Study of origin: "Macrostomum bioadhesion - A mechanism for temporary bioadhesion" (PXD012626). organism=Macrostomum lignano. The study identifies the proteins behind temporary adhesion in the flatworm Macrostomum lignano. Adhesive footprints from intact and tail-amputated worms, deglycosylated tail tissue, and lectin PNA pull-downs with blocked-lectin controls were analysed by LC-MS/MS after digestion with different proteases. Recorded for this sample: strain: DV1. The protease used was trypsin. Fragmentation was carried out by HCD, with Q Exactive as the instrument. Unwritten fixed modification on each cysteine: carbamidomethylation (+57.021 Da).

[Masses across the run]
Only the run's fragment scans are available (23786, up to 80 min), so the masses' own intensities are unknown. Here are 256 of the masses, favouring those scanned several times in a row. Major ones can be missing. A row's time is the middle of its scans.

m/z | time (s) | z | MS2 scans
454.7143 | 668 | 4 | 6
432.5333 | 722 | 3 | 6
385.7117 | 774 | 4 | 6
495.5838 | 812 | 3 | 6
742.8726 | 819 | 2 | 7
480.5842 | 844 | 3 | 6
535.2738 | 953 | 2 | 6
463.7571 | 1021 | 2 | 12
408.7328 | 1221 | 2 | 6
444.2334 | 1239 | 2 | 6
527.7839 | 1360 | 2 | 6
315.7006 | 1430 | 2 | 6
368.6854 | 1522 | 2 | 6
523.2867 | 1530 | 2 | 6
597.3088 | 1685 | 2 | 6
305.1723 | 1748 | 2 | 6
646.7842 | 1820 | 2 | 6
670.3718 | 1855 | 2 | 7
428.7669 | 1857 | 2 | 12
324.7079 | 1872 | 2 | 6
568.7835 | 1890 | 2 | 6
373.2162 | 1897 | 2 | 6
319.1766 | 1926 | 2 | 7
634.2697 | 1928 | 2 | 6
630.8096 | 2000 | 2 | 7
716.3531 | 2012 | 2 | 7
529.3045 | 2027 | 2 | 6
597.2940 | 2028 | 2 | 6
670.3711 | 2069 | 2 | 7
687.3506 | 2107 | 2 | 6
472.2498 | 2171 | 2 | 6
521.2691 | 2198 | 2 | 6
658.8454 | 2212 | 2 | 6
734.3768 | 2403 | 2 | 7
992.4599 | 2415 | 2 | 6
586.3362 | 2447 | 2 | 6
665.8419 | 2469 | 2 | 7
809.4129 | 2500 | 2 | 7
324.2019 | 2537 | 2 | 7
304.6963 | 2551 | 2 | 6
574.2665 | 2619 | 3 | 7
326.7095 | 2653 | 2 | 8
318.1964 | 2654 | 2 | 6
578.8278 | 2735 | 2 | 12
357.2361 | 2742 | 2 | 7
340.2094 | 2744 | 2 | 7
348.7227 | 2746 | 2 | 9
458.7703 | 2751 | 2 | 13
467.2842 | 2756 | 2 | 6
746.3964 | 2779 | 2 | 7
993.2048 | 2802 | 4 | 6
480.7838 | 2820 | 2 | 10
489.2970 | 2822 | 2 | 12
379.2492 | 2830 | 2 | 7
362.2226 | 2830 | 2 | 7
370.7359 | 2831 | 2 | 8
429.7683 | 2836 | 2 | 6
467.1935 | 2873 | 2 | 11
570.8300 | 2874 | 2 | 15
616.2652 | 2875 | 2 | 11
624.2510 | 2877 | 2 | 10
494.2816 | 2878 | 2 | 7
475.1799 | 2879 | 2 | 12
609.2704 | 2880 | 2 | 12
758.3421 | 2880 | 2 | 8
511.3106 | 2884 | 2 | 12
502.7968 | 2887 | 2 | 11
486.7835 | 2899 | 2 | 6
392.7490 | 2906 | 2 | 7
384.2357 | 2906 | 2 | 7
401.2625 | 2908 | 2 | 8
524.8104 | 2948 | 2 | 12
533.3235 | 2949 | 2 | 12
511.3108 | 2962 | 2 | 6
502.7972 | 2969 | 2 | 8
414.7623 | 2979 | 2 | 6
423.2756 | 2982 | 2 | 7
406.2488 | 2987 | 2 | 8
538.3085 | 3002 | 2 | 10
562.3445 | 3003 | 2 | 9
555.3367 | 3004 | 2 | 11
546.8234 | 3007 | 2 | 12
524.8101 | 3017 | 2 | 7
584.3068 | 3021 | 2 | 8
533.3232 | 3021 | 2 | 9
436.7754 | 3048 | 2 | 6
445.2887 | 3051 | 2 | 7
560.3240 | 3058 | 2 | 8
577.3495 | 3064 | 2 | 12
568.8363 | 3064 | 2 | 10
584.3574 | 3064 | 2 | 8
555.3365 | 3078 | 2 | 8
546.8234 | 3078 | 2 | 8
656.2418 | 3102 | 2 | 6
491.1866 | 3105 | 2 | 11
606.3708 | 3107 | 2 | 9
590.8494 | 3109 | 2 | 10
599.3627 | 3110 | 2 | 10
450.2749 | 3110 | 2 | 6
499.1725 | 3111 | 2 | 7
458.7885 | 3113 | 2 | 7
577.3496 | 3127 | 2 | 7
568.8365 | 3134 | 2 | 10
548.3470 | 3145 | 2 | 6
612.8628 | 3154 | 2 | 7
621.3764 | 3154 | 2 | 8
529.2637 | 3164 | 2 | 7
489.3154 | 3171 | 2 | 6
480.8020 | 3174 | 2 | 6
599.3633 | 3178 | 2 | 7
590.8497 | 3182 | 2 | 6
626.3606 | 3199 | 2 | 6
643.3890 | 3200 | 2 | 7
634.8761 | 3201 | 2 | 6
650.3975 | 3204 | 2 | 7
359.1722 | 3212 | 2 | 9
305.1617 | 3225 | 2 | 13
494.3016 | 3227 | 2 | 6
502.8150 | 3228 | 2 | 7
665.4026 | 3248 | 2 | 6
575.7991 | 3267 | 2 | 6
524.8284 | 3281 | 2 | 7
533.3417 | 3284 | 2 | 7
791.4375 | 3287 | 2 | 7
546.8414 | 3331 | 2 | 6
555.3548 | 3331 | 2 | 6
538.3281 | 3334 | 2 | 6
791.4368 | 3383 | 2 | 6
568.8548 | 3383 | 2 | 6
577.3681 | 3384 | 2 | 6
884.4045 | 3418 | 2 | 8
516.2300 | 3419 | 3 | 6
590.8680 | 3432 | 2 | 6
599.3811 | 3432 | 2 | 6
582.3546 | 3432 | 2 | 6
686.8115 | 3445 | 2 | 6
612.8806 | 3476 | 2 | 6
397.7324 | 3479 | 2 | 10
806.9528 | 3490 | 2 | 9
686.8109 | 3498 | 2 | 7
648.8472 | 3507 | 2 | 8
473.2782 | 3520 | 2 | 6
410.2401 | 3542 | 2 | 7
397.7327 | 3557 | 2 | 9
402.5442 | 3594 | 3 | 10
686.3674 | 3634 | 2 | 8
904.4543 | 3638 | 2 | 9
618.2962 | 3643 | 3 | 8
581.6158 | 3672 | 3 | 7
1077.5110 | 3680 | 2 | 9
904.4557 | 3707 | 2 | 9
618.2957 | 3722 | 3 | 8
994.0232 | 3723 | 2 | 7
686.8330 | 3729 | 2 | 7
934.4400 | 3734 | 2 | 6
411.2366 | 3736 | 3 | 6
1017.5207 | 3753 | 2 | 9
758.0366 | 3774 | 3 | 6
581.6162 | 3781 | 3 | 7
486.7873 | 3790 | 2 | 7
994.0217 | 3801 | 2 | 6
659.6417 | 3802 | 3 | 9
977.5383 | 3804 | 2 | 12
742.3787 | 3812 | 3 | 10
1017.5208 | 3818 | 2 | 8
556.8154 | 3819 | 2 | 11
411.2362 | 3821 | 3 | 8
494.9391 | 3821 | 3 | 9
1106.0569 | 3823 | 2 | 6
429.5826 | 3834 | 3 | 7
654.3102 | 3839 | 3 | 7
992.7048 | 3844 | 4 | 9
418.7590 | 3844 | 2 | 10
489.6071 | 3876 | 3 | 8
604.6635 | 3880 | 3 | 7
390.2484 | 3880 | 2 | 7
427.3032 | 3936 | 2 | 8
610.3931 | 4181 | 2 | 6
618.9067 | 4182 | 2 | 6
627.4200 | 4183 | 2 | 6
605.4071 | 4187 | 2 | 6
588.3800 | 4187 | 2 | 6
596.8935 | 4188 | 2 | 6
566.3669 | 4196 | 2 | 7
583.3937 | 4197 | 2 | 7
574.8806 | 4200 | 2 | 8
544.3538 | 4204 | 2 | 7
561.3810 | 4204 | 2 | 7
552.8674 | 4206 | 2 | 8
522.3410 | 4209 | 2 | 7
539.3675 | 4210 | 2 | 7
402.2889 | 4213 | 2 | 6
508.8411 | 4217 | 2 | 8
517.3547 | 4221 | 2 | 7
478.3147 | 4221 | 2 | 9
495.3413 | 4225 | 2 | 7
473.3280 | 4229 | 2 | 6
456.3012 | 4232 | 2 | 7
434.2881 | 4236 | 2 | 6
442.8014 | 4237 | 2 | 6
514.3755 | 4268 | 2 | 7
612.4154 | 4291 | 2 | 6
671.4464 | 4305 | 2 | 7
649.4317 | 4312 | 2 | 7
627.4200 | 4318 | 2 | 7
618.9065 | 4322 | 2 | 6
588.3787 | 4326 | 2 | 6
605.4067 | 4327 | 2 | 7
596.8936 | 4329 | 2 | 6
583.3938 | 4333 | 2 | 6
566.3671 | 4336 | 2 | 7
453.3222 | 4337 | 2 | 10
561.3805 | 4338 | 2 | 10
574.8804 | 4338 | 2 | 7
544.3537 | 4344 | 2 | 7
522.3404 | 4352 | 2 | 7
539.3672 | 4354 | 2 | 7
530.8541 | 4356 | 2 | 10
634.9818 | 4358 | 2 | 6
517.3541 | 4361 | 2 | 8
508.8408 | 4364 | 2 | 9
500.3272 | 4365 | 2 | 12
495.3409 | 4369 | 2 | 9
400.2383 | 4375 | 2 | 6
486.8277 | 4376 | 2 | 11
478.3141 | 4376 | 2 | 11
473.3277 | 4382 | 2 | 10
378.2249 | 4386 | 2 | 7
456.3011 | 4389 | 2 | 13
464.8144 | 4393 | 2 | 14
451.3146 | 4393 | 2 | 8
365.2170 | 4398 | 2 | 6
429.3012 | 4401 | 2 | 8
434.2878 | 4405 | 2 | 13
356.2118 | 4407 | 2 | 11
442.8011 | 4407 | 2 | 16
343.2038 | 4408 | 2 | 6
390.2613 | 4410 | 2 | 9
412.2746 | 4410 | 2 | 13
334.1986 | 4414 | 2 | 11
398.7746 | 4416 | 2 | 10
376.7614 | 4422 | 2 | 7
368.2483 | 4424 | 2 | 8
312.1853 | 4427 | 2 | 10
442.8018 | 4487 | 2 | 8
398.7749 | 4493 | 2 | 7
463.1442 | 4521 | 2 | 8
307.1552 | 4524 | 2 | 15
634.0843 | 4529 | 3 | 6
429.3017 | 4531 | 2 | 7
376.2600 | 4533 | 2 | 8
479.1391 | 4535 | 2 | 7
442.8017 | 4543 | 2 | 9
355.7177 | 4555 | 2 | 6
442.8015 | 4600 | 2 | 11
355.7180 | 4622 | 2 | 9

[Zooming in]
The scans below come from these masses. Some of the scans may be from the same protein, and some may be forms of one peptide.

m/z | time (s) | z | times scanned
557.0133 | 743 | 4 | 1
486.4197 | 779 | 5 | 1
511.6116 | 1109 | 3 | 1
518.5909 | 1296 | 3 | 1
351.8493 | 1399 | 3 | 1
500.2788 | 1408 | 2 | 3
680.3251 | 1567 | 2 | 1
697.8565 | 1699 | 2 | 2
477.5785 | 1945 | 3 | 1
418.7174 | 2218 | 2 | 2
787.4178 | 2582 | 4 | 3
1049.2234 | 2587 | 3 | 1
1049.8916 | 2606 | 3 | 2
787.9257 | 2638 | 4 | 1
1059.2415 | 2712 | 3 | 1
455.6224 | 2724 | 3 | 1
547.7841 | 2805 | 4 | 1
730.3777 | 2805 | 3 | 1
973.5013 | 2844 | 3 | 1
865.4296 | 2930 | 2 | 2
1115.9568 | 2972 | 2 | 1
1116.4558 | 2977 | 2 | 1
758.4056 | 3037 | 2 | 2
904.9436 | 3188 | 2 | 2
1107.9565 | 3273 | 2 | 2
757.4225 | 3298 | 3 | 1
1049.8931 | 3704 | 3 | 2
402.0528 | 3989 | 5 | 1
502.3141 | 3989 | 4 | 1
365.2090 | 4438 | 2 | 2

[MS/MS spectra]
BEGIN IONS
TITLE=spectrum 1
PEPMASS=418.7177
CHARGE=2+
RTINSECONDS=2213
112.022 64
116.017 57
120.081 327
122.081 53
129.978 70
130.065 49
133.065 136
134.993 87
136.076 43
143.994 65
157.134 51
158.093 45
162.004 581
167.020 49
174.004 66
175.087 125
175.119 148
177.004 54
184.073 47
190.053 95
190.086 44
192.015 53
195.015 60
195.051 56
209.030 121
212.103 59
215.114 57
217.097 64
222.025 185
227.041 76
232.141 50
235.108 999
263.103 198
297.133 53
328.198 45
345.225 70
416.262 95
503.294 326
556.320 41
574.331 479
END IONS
Marked peaks:
- y1 +R, 175.119
- y2 +G, 232.141
- y3 +L, 345.225
- y4 +A, 416.262
- y5 +S, 503.294
- y6 +A, 574.331
- b2 +DF, 263.103
- y1-NH3, 158.093
- y2-NH3, 215.114
- y3-NH3, 328.198
- y6-H2O, 556.320
- a2, 235.108
- Imm-F, 120.081
Suggested sequence: DFASALGR
Certainty: 99%
From: ANK_REP_REGION domain-containing protein (A0A1I8IA76)

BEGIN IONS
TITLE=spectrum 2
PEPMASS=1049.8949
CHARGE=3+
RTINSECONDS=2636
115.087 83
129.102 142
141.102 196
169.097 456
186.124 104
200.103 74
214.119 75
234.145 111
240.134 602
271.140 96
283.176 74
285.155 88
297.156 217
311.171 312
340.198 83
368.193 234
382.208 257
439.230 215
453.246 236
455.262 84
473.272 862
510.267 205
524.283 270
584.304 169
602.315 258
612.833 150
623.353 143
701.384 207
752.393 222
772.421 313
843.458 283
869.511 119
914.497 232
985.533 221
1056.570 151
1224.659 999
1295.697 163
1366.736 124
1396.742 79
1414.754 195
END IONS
Marked peaks:
- y2 +SK, 234.145
- y5 +PAA, 473.272
- y6 +E, 602.315
- y7 +V, 701.384
- y8 +A, 772.421
- y9 +A, 843.458
- y10 +A, 914.497
- y11 +A, 985.533
- y12 +A, 1056.570
- y14 +PA, 1224.659
- y14²⁺, 612.833
- y15 +A, 1295.697
- y16 +A, 1366.736
- b8, 869.511
- b15, 1414.754
- y1-H2O, 129.102
- y5-H2O, 455.262
- y6-H2O, 584.304
- b15-H2O, 1396.742
- internal AP-CO, 141.102
- internal AP, 169.097
- internal NV-CO, 186.124
- internal AAG, 200.103
- internal NV, 214.119
- internal APA, 240.134
- internal NVG, 271.140
- internal AAAA, 285.155
- internal PAAG, 297.156
- internal APAA, 311.171
- internal PAAGA, 368.193
- internal PAAAA, 382.208
- internal PAAGAA, 439.230
- internal PAAAAA, 453.246
Suggested sequence: VKDLLSNVGSSVGSAPAAGAAAPAAAAAAVEPAASK
Certainty: 90%
From: a variant or close relative of Large ribosomal subunit protein P1 (BOX15_Mlig031273g1, A0A267ETJ4)

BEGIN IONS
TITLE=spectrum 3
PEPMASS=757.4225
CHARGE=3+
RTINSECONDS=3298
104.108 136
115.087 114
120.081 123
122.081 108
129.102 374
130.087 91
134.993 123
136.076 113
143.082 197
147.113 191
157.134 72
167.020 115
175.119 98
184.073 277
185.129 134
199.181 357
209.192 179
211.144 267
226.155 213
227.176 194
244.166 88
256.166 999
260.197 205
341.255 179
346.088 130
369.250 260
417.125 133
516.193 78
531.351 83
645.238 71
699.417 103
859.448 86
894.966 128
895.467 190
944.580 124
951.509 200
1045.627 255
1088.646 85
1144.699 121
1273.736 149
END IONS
Marked peaks:
- y1 +K, 147.113
- y2 +L, 260.197
- y5 +SAI, 531.351
- y9, 944.580
- y10 +T, 1045.627
- y11 +V, 1144.699
- y12 +E, 1273.736
- y16²⁺, 859.448
- y17²⁺ +A, 894.966
- y18²⁺ +L, 951.509
- b2 +AA, 143.082
- b3 +L, 256.166
- b4 +I, 369.250
- y1-H2O, 129.102
- y1-NH3, 130.087
- a2, 115.087
- a4, 341.255
- internal AL-CO, 157.134
- internal AL, 185.129
- internal LI-CO, 199.181
- internal LI, 227.176
- internal DDD, 346.088
- internal ADDD, 417.125
- y17²⁺+i, 895.467
Suggested sequence: AALILADDDVEVTGDKISAILK
Certainty: 99%
From: Large ribosomal subunit protein P1 (BOX15_Mlig031273g1, A0A267ETJ4)

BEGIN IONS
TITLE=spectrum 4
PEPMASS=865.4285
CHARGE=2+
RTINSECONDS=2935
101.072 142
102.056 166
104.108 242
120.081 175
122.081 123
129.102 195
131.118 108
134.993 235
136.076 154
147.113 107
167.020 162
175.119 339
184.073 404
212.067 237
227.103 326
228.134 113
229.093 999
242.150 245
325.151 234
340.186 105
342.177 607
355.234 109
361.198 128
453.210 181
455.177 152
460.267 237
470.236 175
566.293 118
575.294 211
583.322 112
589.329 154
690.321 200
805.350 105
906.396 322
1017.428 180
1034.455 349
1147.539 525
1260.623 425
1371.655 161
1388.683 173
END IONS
Marked peaks:
- y1 +R, 175.119
- y2 +W, 361.198
- y3 +V, 460.267
- y4 +D, 575.294
- y5 +D, 690.321
- y6 +D, 805.350
- y7 +T, 906.396
- y8 +Q, 1034.455
- y9 +L, 1147.539
- y10 +L, 1260.623
- y11 +Q, 1388.683
- b2 +NN, 229.093
- b3 +L, 342.177
- b4 +Q, 470.236
- b5 +L, 583.322
- y8-NH3, 1017.428
- y11-NH3, 1371.655
- b2-NH3, 212.067
- b3-NH3, 325.151
- b4-NH3, 453.210
- b5-NH3, 566.293
- internal NL, 228.134
- internal LQ, 242.150
- internal LQL, 355.234
- Imm-Q, 101.072
Suggested sequence: NNLQLLQTDDDVWR
Certainty: 99%
From: ANK_REP_REGION domain-containing protein (A0A1I8IA76)

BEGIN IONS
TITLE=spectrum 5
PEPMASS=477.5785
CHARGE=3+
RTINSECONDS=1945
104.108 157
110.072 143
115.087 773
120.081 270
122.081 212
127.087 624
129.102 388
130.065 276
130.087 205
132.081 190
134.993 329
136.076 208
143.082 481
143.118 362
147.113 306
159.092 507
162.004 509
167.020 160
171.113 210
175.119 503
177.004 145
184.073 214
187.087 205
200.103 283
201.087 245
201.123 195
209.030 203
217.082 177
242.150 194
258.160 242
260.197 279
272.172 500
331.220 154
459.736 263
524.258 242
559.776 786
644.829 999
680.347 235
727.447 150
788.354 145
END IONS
Marked peaks:
- y1 +R, 175.119
- y2 +R, 331.220
- y7²⁺, 459.736
- y8²⁺ +E, 524.258
- y9²⁺ +A, 559.776
- y11²⁺ +GL, 644.829
- y12²⁺ +A, 680.347
- b2 +AA, 143.082
- b3 +G, 200.103
- y6-NH3, 788.354
- a2, 115.087
- internal AGL, 242.150
Suggested sequence: AAGLAELTEDERR
Certainty: 99%
From: SAP domain-containing protein (BOX15_Mlig028586g1, A0A267FDZ8)

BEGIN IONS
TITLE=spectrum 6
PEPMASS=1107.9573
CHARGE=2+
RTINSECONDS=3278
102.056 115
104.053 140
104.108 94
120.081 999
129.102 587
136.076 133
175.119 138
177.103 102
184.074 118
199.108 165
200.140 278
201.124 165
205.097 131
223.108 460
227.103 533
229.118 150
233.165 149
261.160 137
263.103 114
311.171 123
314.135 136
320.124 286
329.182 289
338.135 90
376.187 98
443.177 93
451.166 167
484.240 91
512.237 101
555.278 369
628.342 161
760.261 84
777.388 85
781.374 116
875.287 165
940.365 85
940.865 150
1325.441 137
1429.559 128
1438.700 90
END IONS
Marked peaks:
- y2 +FG, 223.108
- b2 +AK, 200.140
- b3 +E, 329.182
- b5 +PE, 555.278
- b7 +PE, 781.374
- b13, 1429.559
- b17²⁺, 940.365
- y2-H2O, 205.097
- b3-H2O, 311.171
- internal PES, 314.135
- internal GFD, 320.124
- internal FDL, 376.187
- internal EPES, 443.177
- internal DMGF, 451.166
- internal KEPE, 484.240
- Imm-E, 102.056
- Imm-M, 104.053
- Imm-F, 120.081
- b17²⁺+i, 940.865
Suggested sequence: AKEPEPESESDDDMGFDLFG
Certainty: 90%
From: Large ribosomal subunit protein P1 (BOX15_Mlig031273g1, A0A267ETJ4)

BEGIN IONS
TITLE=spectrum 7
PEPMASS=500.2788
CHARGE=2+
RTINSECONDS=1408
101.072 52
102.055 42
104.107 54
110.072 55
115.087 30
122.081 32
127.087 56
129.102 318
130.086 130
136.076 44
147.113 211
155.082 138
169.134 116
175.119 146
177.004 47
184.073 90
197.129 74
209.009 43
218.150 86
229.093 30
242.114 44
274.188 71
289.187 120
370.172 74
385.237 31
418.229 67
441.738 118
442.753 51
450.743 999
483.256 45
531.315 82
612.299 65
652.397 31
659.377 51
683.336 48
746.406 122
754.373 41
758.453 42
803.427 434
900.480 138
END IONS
Marked peaks:
- y1 +K, 147.113
- y2 +A, 218.150
- y3 +A, 289.187
- y4 +E, 418.229
- y5 +L, 531.315
- y6 +Q, 659.377
- y7 +S, 746.406
- y8 +G, 803.427
- y9 +P, 900.480
- y9²⁺, 450.743
- b2 +VP, 197.129
- y1-H2O, 129.102
- y1-NH3, 130.086
- y9-H2O²⁺, 441.738
- a2, 169.134
- internal PG-CO, 127.087
- internal PG, 155.082
- internal PGS, 242.114
- internal PGSQ, 370.172
- internal PGSQL, 483.256
- internal PGSQLE, 612.299
- Imm-Q, 101.072
- Imm-E, 102.055
Suggested sequence: VPGSQLEAAK
Certainty: 99%
From: SAP domain-containing protein (BOX15_Mlig028586g1, A0A267FDZ8)

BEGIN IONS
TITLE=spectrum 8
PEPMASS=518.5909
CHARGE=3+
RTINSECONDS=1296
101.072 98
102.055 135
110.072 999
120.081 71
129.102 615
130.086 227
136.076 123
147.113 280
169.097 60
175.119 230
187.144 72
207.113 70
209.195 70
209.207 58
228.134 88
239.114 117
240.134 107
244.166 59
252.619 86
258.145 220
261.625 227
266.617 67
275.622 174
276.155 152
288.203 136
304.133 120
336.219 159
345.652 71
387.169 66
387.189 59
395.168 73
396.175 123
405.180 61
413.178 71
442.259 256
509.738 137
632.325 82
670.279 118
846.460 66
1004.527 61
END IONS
Marked peaks:
- y1 +K, 147.113
- y2 +E, 276.155
- y5 +NLE, 632.325
- y7 +TL, 846.460
- y9 +GT, 1004.527
- b2 +HT, 239.114
- b4 +SS, 413.178
- b5²⁺ +H, 275.622
- b6²⁺ +G, 304.133
- b8²⁺ +TT, 405.180
- y1-H2O, 129.102
- y1-NH3, 130.086
- y2-H2O, 258.145
- y3-H2O, 387.189
- b4-H2O, 395.168
- b5-H2O²⁺, 266.617
- b7-H2O²⁺, 345.652
- b8-H2O²⁺, 396.175
- b10-H2O²⁺, 509.738
- internal LN, 228.134
- Imm-E, 102.055
- Imm-H, 110.072
Suggested sequence: HTSSHGTTLNLEEK
Certainty: 99%
From: Uncharacterized protein (BOX15_Mlig000803g1, A0A267FCQ4)

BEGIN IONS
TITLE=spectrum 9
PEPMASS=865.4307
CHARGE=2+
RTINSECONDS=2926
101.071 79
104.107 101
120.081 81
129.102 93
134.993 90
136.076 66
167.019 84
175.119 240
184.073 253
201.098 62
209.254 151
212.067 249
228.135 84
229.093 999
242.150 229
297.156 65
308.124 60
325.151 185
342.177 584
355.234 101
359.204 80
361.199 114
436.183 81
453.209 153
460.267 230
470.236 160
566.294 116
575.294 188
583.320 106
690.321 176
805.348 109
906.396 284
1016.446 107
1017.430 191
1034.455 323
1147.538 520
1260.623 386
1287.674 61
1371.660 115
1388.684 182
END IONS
The same precursor as scan 4 and at about the same time. Recurring here: that scan's y4, y5, y6, y7, y8, y9, y10 and y11.
Marked peaks:
- y1 +R, 175.119
- y2 +W, 361.199
- y3 +V, 460.267
- y4 +D, 575.294
- y5 +D, 690.321
- y6 +D, 805.348
- y7 +T, 906.396
- y8 +Q, 1034.455
- y9 +L, 1147.538
- y10 +L, 1260.623
- y11 +Q, 1388.684
- b2 +NN, 229.093
- b3 +L, 342.177
- b4 +Q, 470.236
- b5 +L, 583.320
- y8-H2O, 1016.446
- y8-NH3, 1017.430
- y11-NH3, 1371.660
- b2-NH3, 212.067
- b3-NH3, 325.151
- b4-NH3, 453.209
- b5-NH3, 566.294
- a2, 201.098
- internal NL, 228.135
- internal LQ, 242.150
- internal LQL, 355.234
- Imm-Q, 101.071
Suggested sequence: NNLQLLQTDDDVWR
Certainty: 99%
From: ANK_REP_REGION domain-containing protein (A0A1I8IA76)

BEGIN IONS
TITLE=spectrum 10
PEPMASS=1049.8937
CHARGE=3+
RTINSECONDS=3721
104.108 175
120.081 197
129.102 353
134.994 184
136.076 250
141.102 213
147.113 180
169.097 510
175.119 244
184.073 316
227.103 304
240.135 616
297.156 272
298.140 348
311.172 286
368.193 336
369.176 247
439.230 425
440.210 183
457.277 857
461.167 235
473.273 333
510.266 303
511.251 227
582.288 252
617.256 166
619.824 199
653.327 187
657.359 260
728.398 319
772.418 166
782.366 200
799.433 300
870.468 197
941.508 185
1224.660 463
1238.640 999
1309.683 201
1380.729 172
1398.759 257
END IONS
The same precursor as scan 2, but 18 min later. The peaks in common include scan 2's y5, y8 and y14.
Marked peaks:
- y1 +K, 147.113
- y5, 473.273
- y8 +AVE, 772.418
- y14, 1224.660
- y1-H2O, 129.102
Suggested sequence: VKDLLSNVGSSVGSAPAAGAAAPAAAAAAVEPAASK
Certainty: 60%
From: a variant or close relative of Large ribosomal subunit protein P1 (BOX15_Mlig031273g1, A0A267ETJ4), if the peptide is right

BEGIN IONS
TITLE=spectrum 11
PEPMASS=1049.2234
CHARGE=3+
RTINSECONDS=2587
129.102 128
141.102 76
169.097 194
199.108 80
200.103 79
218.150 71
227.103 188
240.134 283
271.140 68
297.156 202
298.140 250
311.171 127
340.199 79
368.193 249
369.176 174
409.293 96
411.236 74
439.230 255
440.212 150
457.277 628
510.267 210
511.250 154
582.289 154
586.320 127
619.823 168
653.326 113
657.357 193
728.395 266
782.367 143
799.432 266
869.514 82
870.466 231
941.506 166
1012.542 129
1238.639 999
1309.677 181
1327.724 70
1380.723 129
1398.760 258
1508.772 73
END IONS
Marked peaks:
- y2 +AK, 218.150
- y5 +PAA, 457.277
- y6 +E, 586.320
- y7 +A, 657.357
- y8 +A, 728.395
- y9 +A, 799.432
- y10 +A, 870.466
- y11 +A, 941.506
- y12 +A, 1012.542
- y14 +PE, 1238.639
- y14²⁺, 619.823
- y15 +A, 1309.677
- y16 +A, 1380.723
- y18 +GA, 1508.772
- b8, 869.514
- b14, 1327.724
- b15 +A, 1398.760
- y1-H2O, 129.102
- internal AP-CO, 141.102
- internal AP, 169.097
- internal PE-CO, 199.108
- internal GAA, 200.103
- internal PE, 227.103
- internal AAP, 240.134
- internal NVG, 271.140
- internal GAAP, 297.156
- internal APE, 298.140
- internal AAPA, 311.171
- internal PAAGA, 368.193
- internal AAPE, 369.176
- internal PAAGAA, 439.230
- internal PEAAA, 440.212
- internal PEAAAA, 511.250
Suggested sequence: VKDLLSNVGSSVGAAPAAGAAAPEAAAAAAEPAAAK
Certainty: 90%
From: Large ribosomal subunit protein P1 (BOX15_Mlig031273g1, A0A267ETJ4)

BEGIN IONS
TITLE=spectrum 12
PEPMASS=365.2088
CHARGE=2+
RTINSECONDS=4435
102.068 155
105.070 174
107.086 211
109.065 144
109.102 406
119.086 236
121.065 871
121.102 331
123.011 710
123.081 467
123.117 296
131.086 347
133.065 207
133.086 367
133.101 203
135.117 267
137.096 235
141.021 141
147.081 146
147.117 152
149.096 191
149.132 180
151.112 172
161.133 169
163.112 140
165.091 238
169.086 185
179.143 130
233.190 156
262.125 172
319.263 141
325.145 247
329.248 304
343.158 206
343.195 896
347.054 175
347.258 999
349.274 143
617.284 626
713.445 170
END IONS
Marked peaks: no assignments
Suggested sequence: none found

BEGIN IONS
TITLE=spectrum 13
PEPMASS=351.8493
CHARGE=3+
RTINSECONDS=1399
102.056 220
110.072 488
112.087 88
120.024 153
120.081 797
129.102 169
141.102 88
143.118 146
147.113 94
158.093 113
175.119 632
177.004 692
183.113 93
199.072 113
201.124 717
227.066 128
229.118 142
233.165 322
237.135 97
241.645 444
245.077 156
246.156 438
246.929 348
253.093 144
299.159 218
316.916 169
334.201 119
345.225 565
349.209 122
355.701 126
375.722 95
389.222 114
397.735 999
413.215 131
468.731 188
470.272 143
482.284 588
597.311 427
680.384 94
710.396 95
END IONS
Marked peaks:
- y1 +R, 175.119
- y2 +A, 246.156
- y3 +V, 345.225
- y4 +H, 482.284
- y4²⁺, 241.645
- y5 +D, 597.311
- y5²⁺, 299.159
- y6 +L, 710.396
- y6²⁺, 355.701
- y7²⁺ +D, 413.215
- b2 +VE, 229.118
- y1-NH3, 158.093
- y8-H2O²⁺, 468.731
- a2, 201.124
- internal ED-H2O, 227.066
- internal HV, 237.135
- internal ED, 245.077
- internal DH, 253.093
- Imm-E, 102.056
- Imm-H, 110.072
- Imm-R-NH3, 112.087
Suggested sequence: VEDLDHVAR
Certainty: 99%
From: Uncharacterized protein (BOX15_Mlig026588g1, A0A267GZ49)

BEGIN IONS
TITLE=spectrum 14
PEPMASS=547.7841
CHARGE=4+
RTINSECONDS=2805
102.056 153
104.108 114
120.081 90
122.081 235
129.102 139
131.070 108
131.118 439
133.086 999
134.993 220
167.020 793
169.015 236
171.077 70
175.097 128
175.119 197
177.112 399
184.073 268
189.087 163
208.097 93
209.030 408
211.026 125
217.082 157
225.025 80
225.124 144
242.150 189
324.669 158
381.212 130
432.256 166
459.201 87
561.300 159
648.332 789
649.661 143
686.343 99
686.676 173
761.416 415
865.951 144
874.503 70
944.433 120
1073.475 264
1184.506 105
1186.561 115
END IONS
Marked peaks:
- y1 +R, 175.119
- y3 +KE, 432.256
- y4 +E, 561.300
- y5 +S, 648.332
- y5²⁺, 324.669
- y6 +L, 761.416
- y6²⁺, 381.212
- y7 +L, 874.503
- y14²⁺, 865.951
- y16³⁺ +SE, 649.661
- b2 +LQ, 242.150
- b2-NH3, 225.124
- Imm-E, 102.056
Suggested sequence: LQSEVDRLEDELLSEKER
Certainty: 90%
From: Tropomyosin (BOX15_Mlig001652g1, A0A267FJJ9)

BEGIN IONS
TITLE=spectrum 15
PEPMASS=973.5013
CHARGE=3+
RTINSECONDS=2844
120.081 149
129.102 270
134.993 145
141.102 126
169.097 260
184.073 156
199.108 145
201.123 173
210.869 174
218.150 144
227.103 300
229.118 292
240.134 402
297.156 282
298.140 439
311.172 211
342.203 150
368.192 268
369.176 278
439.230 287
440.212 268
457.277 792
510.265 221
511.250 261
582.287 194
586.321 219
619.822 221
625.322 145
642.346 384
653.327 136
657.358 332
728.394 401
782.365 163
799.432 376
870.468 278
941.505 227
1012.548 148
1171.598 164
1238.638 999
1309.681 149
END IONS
Against scan 11, the neutral mass is about 227.17 Da lighter. Shared peaks include that scan's y8, y9, y10, y11, y12, y14, y14²⁺ and y15. Shifted by that mass: that scan's b8 to 642.346 (b6 here), b15 to 1171.598 (b13 here).
Marked peaks:
- y2 +AK, 218.150
- y5 +PAA, 457.277
- y6 +E, 586.321
- y7 +A, 657.358
- y8 +A, 728.394
- y9 +A, 799.432
- y10 +A, 870.468
- y11 +A, 941.505
- y12 +A, 1012.548
- y14 +PE, 1238.638
- y14²⁺, 619.822
- y15 +A, 1309.681
- b2 +DL, 229.118
- b3 +L, 342.203
- b6 +SNV, 642.346
- b13, 1171.598
- y1-H2O, 129.102
- b6-NH3, 625.322
- a2, 201.123
- internal AP-CO, 141.102
- internal AP, 169.097
- internal PE-CO, 199.108
- internal PE, 227.103
- internal AAP, 240.134
- internal GAAP, 297.156
- internal APE, 298.140
- internal AAPA, 311.172
- internal PAAGA, 368.192
- internal AAPE, 369.176
- internal PAAGAA, 439.230
- internal PEAAA, 440.212
- internal PEAAAA, 511.250
Suggested sequence: DLLSNVGSSVGAAPAAGAAAPEAAAAAAEPAAAK
Certainty: 90%
From: Large ribosomal subunit protein P1 (BOX15_Mlig031273g1, A0A267ETJ4)

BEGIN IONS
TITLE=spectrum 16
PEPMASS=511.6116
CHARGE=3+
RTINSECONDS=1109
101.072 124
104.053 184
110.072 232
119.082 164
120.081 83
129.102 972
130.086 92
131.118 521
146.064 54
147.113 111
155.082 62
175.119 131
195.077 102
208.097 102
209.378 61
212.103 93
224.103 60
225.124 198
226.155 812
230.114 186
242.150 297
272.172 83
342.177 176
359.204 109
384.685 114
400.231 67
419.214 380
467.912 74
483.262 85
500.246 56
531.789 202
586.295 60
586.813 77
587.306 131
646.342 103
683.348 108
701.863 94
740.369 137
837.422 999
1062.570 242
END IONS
Marked peaks:
- y1 +R, 175.119
- y2 +P, 272.172
- y3 +Q, 400.231
- y5 +GE, 586.295
- y6 +P, 683.348
- y6²⁺, 342.177
- y7 +G, 740.369
- y8 +P, 837.422
- y8²⁺, 419.214
- y9²⁺ +K, 483.262
- y10 +P, 1062.570
- y10²⁺, 531.789
- y12²⁺ +TQ, 646.342
- b2 +LQ, 242.150
- y11-H2O²⁺, 586.813
- y11-NH3²⁺, 587.306
- y13-NH3²⁺, 701.863
- b2-NH3, 225.124
- internal PG, 155.082
- internal GPG, 212.103
- internal PK, 226.155
- internal QT, 230.114
- Imm-Q, 101.072
Suggested sequence: LQTQPKPGPGEQPR
Certainty: 99%
From: Mitochondrial carnitine/acylcarnitine carrier protein (BOX15_Mlig016588g1, A0A267H7M5)

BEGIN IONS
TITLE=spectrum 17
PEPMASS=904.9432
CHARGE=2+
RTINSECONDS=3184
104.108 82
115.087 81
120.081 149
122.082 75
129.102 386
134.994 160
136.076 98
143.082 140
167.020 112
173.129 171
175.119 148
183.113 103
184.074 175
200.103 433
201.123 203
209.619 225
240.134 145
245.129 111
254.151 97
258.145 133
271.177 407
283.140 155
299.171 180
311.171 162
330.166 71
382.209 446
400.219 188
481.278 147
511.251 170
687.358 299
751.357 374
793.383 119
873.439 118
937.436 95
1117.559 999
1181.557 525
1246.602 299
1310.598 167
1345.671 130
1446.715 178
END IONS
Marked peaks:
- y1 +R, 175.119
- y6, 751.357
- y7 +W, 937.436
- y9 +PF, 1181.557
- y10 +E, 1310.598
- b2 +AA, 143.082
- b3 +G, 200.103
- b4 +V, 299.171
- b5 +T, 400.219
- y6-CH4SO, 687.358
- y7-CH4SO, 873.439
- y9-CH4SO, 1117.559
- y10-CH4SO, 1246.602
- y11-CH4SO, 1345.671
- y12-CH4SO, 1446.715
- b5-H2O, 382.209
- b6-H2O, 481.278
- a2, 115.087
- a4, 271.177
- internal GVT-H2O, 240.134
- internal GVT, 258.145
- internal TVE, 330.166
- Imm-F, 120.081
Suggested sequence: AAGVTVEPFWPNM[Oxidation]FAR
Certainty: 99%
From: Large ribosomal subunit protein P1 (BOX15_Mlig031273g1, A0A267ETJ4)

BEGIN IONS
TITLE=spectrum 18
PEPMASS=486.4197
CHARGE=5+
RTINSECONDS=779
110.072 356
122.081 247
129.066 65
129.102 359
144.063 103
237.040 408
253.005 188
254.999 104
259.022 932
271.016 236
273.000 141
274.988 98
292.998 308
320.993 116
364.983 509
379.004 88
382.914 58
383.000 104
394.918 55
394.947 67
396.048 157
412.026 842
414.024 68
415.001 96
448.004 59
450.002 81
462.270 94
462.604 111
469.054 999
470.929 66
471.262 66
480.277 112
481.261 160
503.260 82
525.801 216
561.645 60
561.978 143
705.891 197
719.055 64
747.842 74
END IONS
Marked peaks: no assignments
Suggested sequence: unidentified

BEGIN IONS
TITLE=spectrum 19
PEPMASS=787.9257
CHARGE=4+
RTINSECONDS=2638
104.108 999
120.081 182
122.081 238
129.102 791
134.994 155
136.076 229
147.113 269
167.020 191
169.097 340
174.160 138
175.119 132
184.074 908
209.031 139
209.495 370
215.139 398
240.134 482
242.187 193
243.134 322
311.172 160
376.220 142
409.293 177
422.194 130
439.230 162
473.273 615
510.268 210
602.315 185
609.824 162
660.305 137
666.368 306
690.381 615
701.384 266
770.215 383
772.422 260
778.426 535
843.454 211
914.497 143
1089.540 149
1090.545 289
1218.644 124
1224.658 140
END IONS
Marked peaks:
- y1 +K, 147.113
- y4 +AAS, 376.220
- y5 +P, 473.273
- y6 +E, 602.315
- y7 +V, 701.384
- y8 +A, 772.422
- y9 +A, 843.454
- y10 +A, 914.497
- y14, 1224.658
- y1-H2O, 129.102
Suggested sequence: VKDLLSNVGSSVGSAPAAGAAAPAAAAAAVEPAASK isolated at M+1
Certainty: 90%
From: a variant or close relative of Large ribosomal subunit protein P1 (BOX15_Mlig031273g1, A0A267ETJ4)

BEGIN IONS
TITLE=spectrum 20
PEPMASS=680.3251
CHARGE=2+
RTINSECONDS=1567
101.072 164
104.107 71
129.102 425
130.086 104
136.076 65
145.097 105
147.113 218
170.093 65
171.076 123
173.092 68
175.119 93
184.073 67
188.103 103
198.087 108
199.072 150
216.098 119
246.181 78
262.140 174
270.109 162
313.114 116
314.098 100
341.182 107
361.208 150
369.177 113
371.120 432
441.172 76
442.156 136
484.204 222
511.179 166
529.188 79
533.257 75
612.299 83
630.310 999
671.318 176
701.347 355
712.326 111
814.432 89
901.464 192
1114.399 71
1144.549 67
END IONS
Marked peaks:
- y1 +K, 147.113
- y2 +D, 262.140
- y3 +V, 361.208
- y5 +GD, 533.257
- y6 +P, 630.310
- y7 +A, 701.347
- y8 +L, 814.432
- y9 +S, 901.464
- y12 +DGA, 1144.549
- b2 +QS, 216.098
- y1-H2O, 129.102
- y1-NH3, 130.086
- y6-H2O, 612.299
- b2-H2O, 198.087
- b2-NH3, 199.072
- b3-H2O, 313.114
- b3-NH3, 314.098
- b4-NH3, 371.120
- b5-H2O, 441.172
- b5-NH3, 442.156
- b6-NH3, 529.188
- b8-H2O, 712.326
- a1, 101.072
- a2, 188.103
- prec-H2O²⁺, 671.318
- internal PGD, 270.109
- internal PGDV, 369.177
- internal PGDVD, 484.204
Suggested sequence: QSDGASLAPGDVDK
Certainty: 99%
From: SAP domain-containing protein (BOX15_Mlig028586g1, A0A267FDZ8)

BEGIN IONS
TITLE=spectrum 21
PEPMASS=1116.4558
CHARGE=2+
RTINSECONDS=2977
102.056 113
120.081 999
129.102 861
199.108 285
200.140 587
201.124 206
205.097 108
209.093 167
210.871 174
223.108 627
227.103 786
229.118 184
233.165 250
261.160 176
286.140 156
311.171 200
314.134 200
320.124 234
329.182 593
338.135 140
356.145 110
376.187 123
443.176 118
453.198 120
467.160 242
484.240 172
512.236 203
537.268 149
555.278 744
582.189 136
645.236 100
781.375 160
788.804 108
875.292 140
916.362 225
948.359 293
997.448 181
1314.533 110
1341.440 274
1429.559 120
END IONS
Marked peaks:
- y2 +FG, 223.108
- b2 +AK, 200.140
- b3 +E, 329.182
- b5 +PE, 555.278
- b7 +PE, 781.375
- b9 +SE, 997.448
- b12 +SDD, 1314.533
- b13 +D, 1429.559
- b14²⁺ +M[Oxidation], 788.804
- b17²⁺ +GFD, 948.359
- y2-H2O, 205.097
- b3-H2O, 311.171
- b5-H2O, 537.268
- internal EP-CO, 199.108
- internal DL-CO, 201.124
- internal EP-H2O, 209.093
- internal EP, 227.103
- internal DL, 229.118
- internal LF-CO, 233.165
- internal LF, 261.160
- internal PES, 314.134
- internal GFD, 320.124
- internal EPE-H2O, 338.135
- internal EPE, 356.145
- internal FDL, 376.187
- internal EPES, 443.176
- internal EPEP, 453.198
- internal DM[Oxidation]GF, 467.160
- internal KEPE, 484.240
- internal PESESD, 645.236
- Imm-E, 102.056
- Imm-F, 120.081
Suggested sequence: AKEPEPESESDDDM[Oxidation]GFDLFG isolated at M+1
Certainty: 99%
From: Large ribosomal subunit protein P1 (BOX15_Mlig031273g1, A0A267ETJ4)

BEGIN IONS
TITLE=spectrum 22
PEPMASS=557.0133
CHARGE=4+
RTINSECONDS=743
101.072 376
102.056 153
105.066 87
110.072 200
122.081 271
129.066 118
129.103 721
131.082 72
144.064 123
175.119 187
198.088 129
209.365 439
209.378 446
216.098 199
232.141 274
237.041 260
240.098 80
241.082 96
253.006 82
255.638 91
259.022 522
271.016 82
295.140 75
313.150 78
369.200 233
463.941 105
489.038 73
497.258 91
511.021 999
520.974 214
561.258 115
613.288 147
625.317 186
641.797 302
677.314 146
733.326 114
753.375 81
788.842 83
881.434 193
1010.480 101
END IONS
Marked peaks:
- y1 +R, 175.119
- y2 +G, 232.141
- y3 +H, 369.200
- y4 +Q, 497.258
- y5 +Q, 625.317
- y6 +Q, 753.375
- y7 +Q, 881.434
- y8 +E, 1010.480
- y10²⁺ +SQ, 613.288
- y11²⁺ +G, 641.797
- y12²⁺ +A, 677.314
- y9-NH3²⁺, 561.258
- y13-NH3²⁺, 733.326
- b5-H2O²⁺, 255.638
- internal AGS-H2O, 198.088
- internal AGS, 216.098
- internal PSQ-H2O, 295.140
- internal PSQ, 313.150
- Imm-Q, 101.072
- Imm-E, 102.056
- Imm-H, 110.072
Suggested sequence: KSPSQSQEAGSQEQQQQHGR
Certainty: 99%
From: Uncharacterized protein (BOX15_Mlig016710g1, A0A267DQ68)

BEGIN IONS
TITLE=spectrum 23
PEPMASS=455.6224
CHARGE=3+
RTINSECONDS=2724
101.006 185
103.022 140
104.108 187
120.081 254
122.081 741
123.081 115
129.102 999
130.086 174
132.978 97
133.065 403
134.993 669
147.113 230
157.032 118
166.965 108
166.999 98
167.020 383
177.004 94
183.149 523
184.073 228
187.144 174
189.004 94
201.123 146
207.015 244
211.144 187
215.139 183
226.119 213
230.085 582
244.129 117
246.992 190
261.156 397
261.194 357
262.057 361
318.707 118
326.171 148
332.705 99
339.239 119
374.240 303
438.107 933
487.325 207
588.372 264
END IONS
Marked peaks:
- y1 +K, 147.113
- y2 +N, 261.156
- y3 +L, 374.240
- y4 +L, 487.325
- y5 +T, 588.372
- b2 +PI, 211.144
- b3 +K, 339.239
- b6²⁺ +PID, 332.705
- y1-H2O, 129.102
- y1-NH3, 130.086
- y2-NH3, 244.129
- a2, 183.149
- internal PID, 326.171
Suggested sequence: PIKPIDLTLLNK
Certainty: 99%
From: Thioredoxin domain-containing protein (BOX15_Mlig001154g2, A0A267GMQ5)

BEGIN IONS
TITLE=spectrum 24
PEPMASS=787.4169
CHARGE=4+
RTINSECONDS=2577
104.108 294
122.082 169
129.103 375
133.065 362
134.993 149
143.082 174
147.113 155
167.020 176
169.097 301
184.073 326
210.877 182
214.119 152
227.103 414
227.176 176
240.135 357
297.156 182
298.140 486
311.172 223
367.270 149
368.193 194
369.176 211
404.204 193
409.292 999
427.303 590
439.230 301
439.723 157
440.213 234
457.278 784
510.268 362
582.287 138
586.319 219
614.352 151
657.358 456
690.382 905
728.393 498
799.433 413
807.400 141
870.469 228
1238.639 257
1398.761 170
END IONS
Marked peaks:
- y1 +K, 147.113
- y5, 457.278
- y6 +E, 586.319
- y7 +A, 657.358
- y8 +A, 728.393
- y9 +A, 799.433
- y10 +A, 870.469
- y14, 1238.639
- b15, 1398.761
- y1-H2O, 129.103
- internal AAA, 214.119
- internal AAP, 240.135
- internal GAAP, 297.156
- internal APE, 298.140
- internal AAPA, 311.172
- internal PAAGA, 368.193
- internal AAPE, 369.176
- internal PAAGAA, 439.230
- internal PEAAA, 440.213
Suggested sequence: VKDLLSNVGSSVGAAPAAGAAAPEAAAAAAEPAAAK isolated at M+1
Certainty: 85%
From: Large ribosomal subunit protein P1 (BOX15_Mlig031273g1, A0A267ETJ4)

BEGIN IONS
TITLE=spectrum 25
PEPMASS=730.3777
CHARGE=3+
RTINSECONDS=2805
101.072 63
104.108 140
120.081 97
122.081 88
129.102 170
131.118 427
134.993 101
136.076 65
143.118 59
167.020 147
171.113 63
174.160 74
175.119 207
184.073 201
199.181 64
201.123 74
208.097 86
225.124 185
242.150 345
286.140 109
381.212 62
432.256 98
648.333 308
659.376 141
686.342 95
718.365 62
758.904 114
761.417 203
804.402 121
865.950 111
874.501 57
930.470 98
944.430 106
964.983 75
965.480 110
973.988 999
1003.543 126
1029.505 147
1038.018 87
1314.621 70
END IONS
Marked peaks:
- y1 +R, 175.119
- y3 +KE, 432.256
- y5 +SE, 648.333
- y6 +L, 761.417
- y6²⁺, 381.212
- y7 +L, 874.501
- y8 +E, 1003.543
- y12²⁺, 758.904
- y14²⁺ +VD, 865.950
- y15²⁺ +E, 930.470
- y16²⁺ +S, 973.988
- y17²⁺ +Q, 1038.018
- b2 +LQ, 242.150
- b11, 1314.621
- y16-H2O²⁺, 964.983
- y16-NH3²⁺, 965.480
- y17-NH3²⁺, 1029.505
- b2-NH3, 225.124
- internal LS, 201.123
- Imm-Q, 101.072
Suggested sequence: LQSEVDRLEDELLSEKER isolated at M+1
Certainty: 99%
From: Tropomyosin (BOX15_Mlig001652g1, A0A267FJJ9)

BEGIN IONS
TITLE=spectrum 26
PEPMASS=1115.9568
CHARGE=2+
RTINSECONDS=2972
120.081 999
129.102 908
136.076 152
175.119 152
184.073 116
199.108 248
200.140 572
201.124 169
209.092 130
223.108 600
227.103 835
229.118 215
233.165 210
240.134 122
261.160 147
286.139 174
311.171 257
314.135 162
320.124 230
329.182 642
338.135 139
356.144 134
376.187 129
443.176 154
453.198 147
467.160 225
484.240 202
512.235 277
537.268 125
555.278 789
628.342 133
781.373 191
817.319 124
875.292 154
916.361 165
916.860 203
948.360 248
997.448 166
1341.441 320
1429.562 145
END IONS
Relative to scan 6, this peptide measures about 16.00 Da heavier. The peaks in common include scan 6's b2, b3, b5, b7, b13 and y2. Moved by the same mass, divided by the ion's charge: scan 6's b17²⁺ to 948.360.
Marked peaks:
- y2 +FG, 223.108
- b2 +AK, 200.140
- b3 +E, 329.182
- b5 +PE, 555.278
- b7 +PE, 781.373
- b9 +SE, 997.448
- b13, 1429.562
- b15²⁺ +M[Oxidation]G, 817.319
- b17²⁺ +FD, 948.360
- b3-H2O, 311.171
- b5-H2O, 537.268
- internal EP-CO, 199.108
- internal DL-CO, 201.124
- internal EP-H2O, 209.092
- internal EP, 227.103
- internal DL, 229.118
- internal LF-CO, 233.165
- internal LF, 261.160
- internal PES, 314.135
- internal GFD, 320.124
- internal EPE-H2O, 338.135
- internal EPE, 356.144
- internal FDL, 376.187
- internal EPES, 443.176
- internal EPEP, 453.198
- internal DM[Oxidation]GF, 467.160
- internal KEPE, 484.240
- Imm-F, 120.081
Suggested sequence: AKEPEPESESDDDM[Oxidation]GFDLFG
Certainty: 90%
From: Large ribosomal subunit protein P1 (BOX15_Mlig031273g1, A0A267ETJ4)

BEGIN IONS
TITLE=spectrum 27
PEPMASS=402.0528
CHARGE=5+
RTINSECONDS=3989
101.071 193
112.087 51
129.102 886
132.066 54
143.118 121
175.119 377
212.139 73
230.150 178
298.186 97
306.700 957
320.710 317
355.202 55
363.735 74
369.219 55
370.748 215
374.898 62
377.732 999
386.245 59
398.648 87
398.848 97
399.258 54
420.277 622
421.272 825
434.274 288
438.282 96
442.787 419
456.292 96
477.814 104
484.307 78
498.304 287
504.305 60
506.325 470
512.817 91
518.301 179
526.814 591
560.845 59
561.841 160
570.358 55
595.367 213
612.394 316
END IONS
Marked peaks: no assignments
Suggested sequence: unassigned

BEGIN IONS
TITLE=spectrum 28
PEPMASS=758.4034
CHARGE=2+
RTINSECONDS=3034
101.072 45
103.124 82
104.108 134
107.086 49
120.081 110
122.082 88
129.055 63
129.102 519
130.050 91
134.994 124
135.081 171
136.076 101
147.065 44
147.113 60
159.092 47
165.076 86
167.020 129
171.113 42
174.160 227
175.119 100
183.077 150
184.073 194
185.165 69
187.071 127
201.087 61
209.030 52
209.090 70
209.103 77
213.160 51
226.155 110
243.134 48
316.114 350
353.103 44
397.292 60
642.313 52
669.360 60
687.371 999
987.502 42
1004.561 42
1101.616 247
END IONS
Marked peaks:
- y1 +K, 147.113
- y9, 1004.561
- y10 +P, 1101.616
- b1 +[Acetyl]-S, 130.050
- b2 +A, 201.087
- b3 +D, 316.114
- y1-H2O, 129.102
- b2-H2O, 183.077
- Imm-Q, 101.072
Suggested sequence: [Acetyl]-SADVPTVEQLSSLK
Certainty: 90%
From: SAP domain-containing protein (BOX15_Mlig028586g1, A0A267FDZ8)

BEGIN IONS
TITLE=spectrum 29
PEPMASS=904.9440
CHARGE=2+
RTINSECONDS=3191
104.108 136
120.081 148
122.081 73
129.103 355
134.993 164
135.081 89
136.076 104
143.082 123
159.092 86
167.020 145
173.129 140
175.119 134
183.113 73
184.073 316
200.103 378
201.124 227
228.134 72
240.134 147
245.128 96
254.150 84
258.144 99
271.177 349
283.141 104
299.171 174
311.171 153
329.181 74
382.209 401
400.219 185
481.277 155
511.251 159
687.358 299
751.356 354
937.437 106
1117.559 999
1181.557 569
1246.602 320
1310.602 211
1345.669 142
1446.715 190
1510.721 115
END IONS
The same precursor as scan 17 and at about the same time. Shared peaks include scan 17's b3, b4, b5, y1, y6, y7, y9 and y10.
Marked peaks:
- y1 +R, 175.119
- y6, 751.356
- y7 +W, 937.437
- y9 +PF, 1181.557
- y10 +E, 1310.602
- y12 +TV, 1510.721
- b2 +AA, 143.082
- b3 +G, 200.103
- b4 +V, 299.171
- b5 +T, 400.219
- y6-CH4SO, 687.358
- y9-CH4SO, 1117.559
- y10-CH4SO, 1246.602
- y11-CH4SO, 1345.669
- y12-CH4SO, 1446.715
- b5-H2O, 382.209
- b6-H2O, 481.277
- a4, 271.177
- internal AGV, 228.134
- internal GVT-H2O, 240.134
- internal GVT, 258.144
- internal AGVT, 329.181
- Imm-F, 120.081
- Imm-W, 159.092
Suggested sequence: AAGVTVEPFWPNM[Oxidation]FAR
Certainty: 99%
From: Large ribosomal subunit protein P1 (BOX15_Mlig031273g1, A0A267ETJ4)

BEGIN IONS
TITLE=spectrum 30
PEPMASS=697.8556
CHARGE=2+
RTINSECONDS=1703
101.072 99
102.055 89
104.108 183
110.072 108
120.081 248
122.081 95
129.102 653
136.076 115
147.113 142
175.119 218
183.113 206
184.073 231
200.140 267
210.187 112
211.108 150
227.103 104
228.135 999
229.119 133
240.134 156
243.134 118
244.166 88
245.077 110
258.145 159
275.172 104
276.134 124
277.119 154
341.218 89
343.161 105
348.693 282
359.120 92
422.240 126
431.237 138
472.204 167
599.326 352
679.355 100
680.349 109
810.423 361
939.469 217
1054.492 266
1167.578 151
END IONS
Marked peaks:
- y1 +R, 175.119
- y4 +GAQ, 431.237
- y6 +PA, 599.326
- y7²⁺ +P, 348.693
- y8 +N, 810.423
- y9 +E, 939.469
- y10 +D, 1054.492
- y11 +L, 1167.578
- b2 +IN, 228.135
- b3 +L, 341.218
- y7-NH3, 679.355
- b2-NH3, 211.108
- a2, 200.140
- internal LD, 229.119
- internal DE, 245.077
- internal NLD, 343.161
- internal DEN, 359.120
- internal NLDE, 472.204
- Imm-Q, 101.072
- Imm-E, 102.055
Suggested sequence: INLDENPPAGAQR
Certainty: 99%
From: Prefoldin subunit 4 (BOX15_Mlig001609g4, A0A267FGC2)

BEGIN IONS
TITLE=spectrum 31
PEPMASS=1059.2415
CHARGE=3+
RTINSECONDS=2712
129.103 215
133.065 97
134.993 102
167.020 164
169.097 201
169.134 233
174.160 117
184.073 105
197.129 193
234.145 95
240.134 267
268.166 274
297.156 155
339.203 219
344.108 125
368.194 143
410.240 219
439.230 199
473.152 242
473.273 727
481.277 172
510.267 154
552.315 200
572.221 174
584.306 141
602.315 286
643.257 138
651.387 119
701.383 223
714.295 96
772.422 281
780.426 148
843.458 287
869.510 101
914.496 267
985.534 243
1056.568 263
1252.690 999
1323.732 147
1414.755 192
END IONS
Marked peaks:
- y2 +SK, 234.145
- y5 +PAA, 473.273
- y6 +E, 602.315
- y7 +V, 701.383
- y8 +A, 772.422
- y9 +A, 843.458
- y10 +A, 914.496
- y11 +A, 985.534
- y12 +A, 1056.568
- y14 +PV, 1252.690
- y15 +A, 1323.732
- b8, 869.510
- b15, 1414.755
- y1-H2O, 129.103
- y6-H2O, 584.306
- internal AP, 169.097
- internal PV-CO, 169.134
- internal PV, 197.129
- internal APA, 240.134
- internal APV, 268.166
- internal PAAG, 297.156
- internal AAPV, 339.203
- internal PAAGA, 368.194
- internal PVAAA, 410.240
- internal PAAGAA, 439.230
- internal PVAAAA, 481.277
Suggested sequence: VKDLLSNVGSSVGSAPAAGAAAPVAAAAAVEPAASK
Certainty: 90%
From: a variant or close relative of Large ribosomal subunit protein P1 (BOX15_Mlig031273g1, A0A267ETJ4)

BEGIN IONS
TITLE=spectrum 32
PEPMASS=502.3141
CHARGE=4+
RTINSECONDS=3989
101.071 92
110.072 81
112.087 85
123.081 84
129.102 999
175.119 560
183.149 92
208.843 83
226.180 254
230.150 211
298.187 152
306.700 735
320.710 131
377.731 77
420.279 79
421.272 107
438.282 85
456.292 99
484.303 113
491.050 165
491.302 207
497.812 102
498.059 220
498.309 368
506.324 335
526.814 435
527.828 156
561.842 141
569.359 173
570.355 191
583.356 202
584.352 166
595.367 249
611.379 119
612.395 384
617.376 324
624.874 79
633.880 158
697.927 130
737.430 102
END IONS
Marked peaks: no assignments
Suggested sequence: no confident match

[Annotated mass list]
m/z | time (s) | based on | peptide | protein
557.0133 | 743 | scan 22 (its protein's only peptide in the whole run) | KSPSQSQEAGSQEQQQQHGR | Uncharacterized protein (A0A267DQ68) (rests on one peptide)
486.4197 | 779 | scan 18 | no label | -
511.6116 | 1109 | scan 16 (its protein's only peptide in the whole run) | LQTQPKPGPGEQPR | Mitochondrial carnitine/acylcarnitine carrier protein (A0A267H7M5) (rests on one peptide)
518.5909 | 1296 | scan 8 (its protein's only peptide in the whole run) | HTSSHGTTLNLEEK | Uncharacterized protein (A0A267FCQ4) (rests on one peptide)
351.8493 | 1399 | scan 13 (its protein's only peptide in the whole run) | VEDLDHVAR | Uncharacterized protein (A0A267GZ49) (rests on one peptide)
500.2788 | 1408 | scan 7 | VPGSQLEAAK | SAP domain-containing protein (A0A267FDZ8)
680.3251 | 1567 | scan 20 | QSDGASLAPGDVDK | SAP domain-containing protein (A0A267FDZ8)
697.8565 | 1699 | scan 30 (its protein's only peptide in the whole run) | INLDENPPAGAQR | Prefoldin subunit 4 (A0A267FGC2) (rests on one peptide)
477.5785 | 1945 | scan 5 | AAGLAELTEDERR | SAP domain-containing protein (A0A267FDZ8)
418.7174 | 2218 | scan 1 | DFASALGR | ANK_REP_REGION domain-containing protein (A0A1I8IA76)
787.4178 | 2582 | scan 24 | VKDLLSNVGSSVGAAPAAGAAAPEAAAAAAEPAAAK isolated at M+1 | Large ribosomal subunit protein P1 (A0A267ETJ4)
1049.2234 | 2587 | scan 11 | VKDLLSNVGSSVGAAPAAGAAAPEAAAAAAEPAAAK | Large ribosomal subunit protein P1 (A0A267ETJ4)
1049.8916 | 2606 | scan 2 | VKDLLSNVGSSVGSAPAAGAAAPAAAAAAVEPAASK | a variant or close relative of Large ribosomal subunit protein P1 (A0A267ETJ4)
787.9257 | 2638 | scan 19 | VKDLLSNVGSSVGSAPAAGAAAPAAAAAAVEPAASK isolated at M+1 | a variant or close relative of Large ribosomal subunit protein P1 (A0A267ETJ4)
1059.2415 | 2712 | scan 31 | VKDLLSNVGSSVGSAPAAGAAAPVAAAAAVEPAASK | a variant or close relative of Large ribosomal subunit protein P1 (A0A267ETJ4)
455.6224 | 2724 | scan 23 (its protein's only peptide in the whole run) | PIKPIDLTLLNK | Thioredoxin domain-containing protein (A0A267GMQ5) (rests on one peptide)
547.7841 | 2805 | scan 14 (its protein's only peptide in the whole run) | LQSEVDRLEDELLSEKER | Tropomyosin (A0A267FJJ9) (rests on one peptide)
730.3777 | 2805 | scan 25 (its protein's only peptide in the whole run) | LQSEVDRLEDELLSEKER isolated at M+1 | Tropomyosin (A0A267FJJ9) (rests on one peptide)
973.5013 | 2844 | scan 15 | DLLSNVGSSVGAAPAAGAAAPEAAAAAAEPAAAK | Large ribosomal subunit protein P1 (A0A267ETJ4)
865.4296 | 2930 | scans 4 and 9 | NNLQLLQTDDDVWR | ANK_REP_REGION domain-containing protein (A0A1I8IA76)
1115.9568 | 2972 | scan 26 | AKEPEPESESDDDM[Oxidation]GFDLFG | Large ribosomal subunit protein P1 (A0A267ETJ4)
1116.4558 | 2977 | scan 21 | AKEPEPESESDDDM[Oxidation]GFDLFG isolated at M+1 | Large ribosomal subunit protein P1 (A0A267ETJ4)
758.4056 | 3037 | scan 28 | [Acetyl]-SADVPTVEQLSSLK | SAP domain-containing protein (A0A267FDZ8)
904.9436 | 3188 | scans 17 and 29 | AAGVTVEPFWPNM[Oxidation]FAR | Large ribosomal subunit protein P1 (A0A267ETJ4)
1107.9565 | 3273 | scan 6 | AKEPEPESESDDDMGFDLFG | Large ribosomal subunit protein P1 (A0A267ETJ4)
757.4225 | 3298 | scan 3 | AALILADDDVEVTGDKISAILK | Large ribosomal subunit protein P1 (A0A267ETJ4)
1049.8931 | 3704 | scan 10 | VKDLLSNVGSSVGSAPAAGAAAPAAAAAAVEPAASK (uncertain) | a variant or close relative of Large ribosomal subunit protein P1 (A0A267ETJ4), if the peptide is right
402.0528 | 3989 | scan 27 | no label | -
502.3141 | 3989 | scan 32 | no label | -
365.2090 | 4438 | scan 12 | no label | -

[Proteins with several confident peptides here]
- Scans 1, 4 and 9: 2 peptides of ANK_REP_REGION domain-containing protein (A0A1I8IA76). These scans cover residues 100-107 and 120-133 of its 2489 residues.
- Scans 2, 3, 6, 11, 15, 17, 19, 21, 24, 26, 29 and 31: 7 peptides of Large ribosomal subunit protein P1 (BOX15_Mlig031273g1, A0A267ETJ4) or of its close relatives. Scan 10 may belong here too.
- Scans 5, 7, 20 and 28: 4 peptides of SAP domain-containing protein (BOX15_Mlig028586g1, A0A267FDZ8). These scans cover residues 2-15, 102-111, 208-220 and 277-290 of its 365 residues.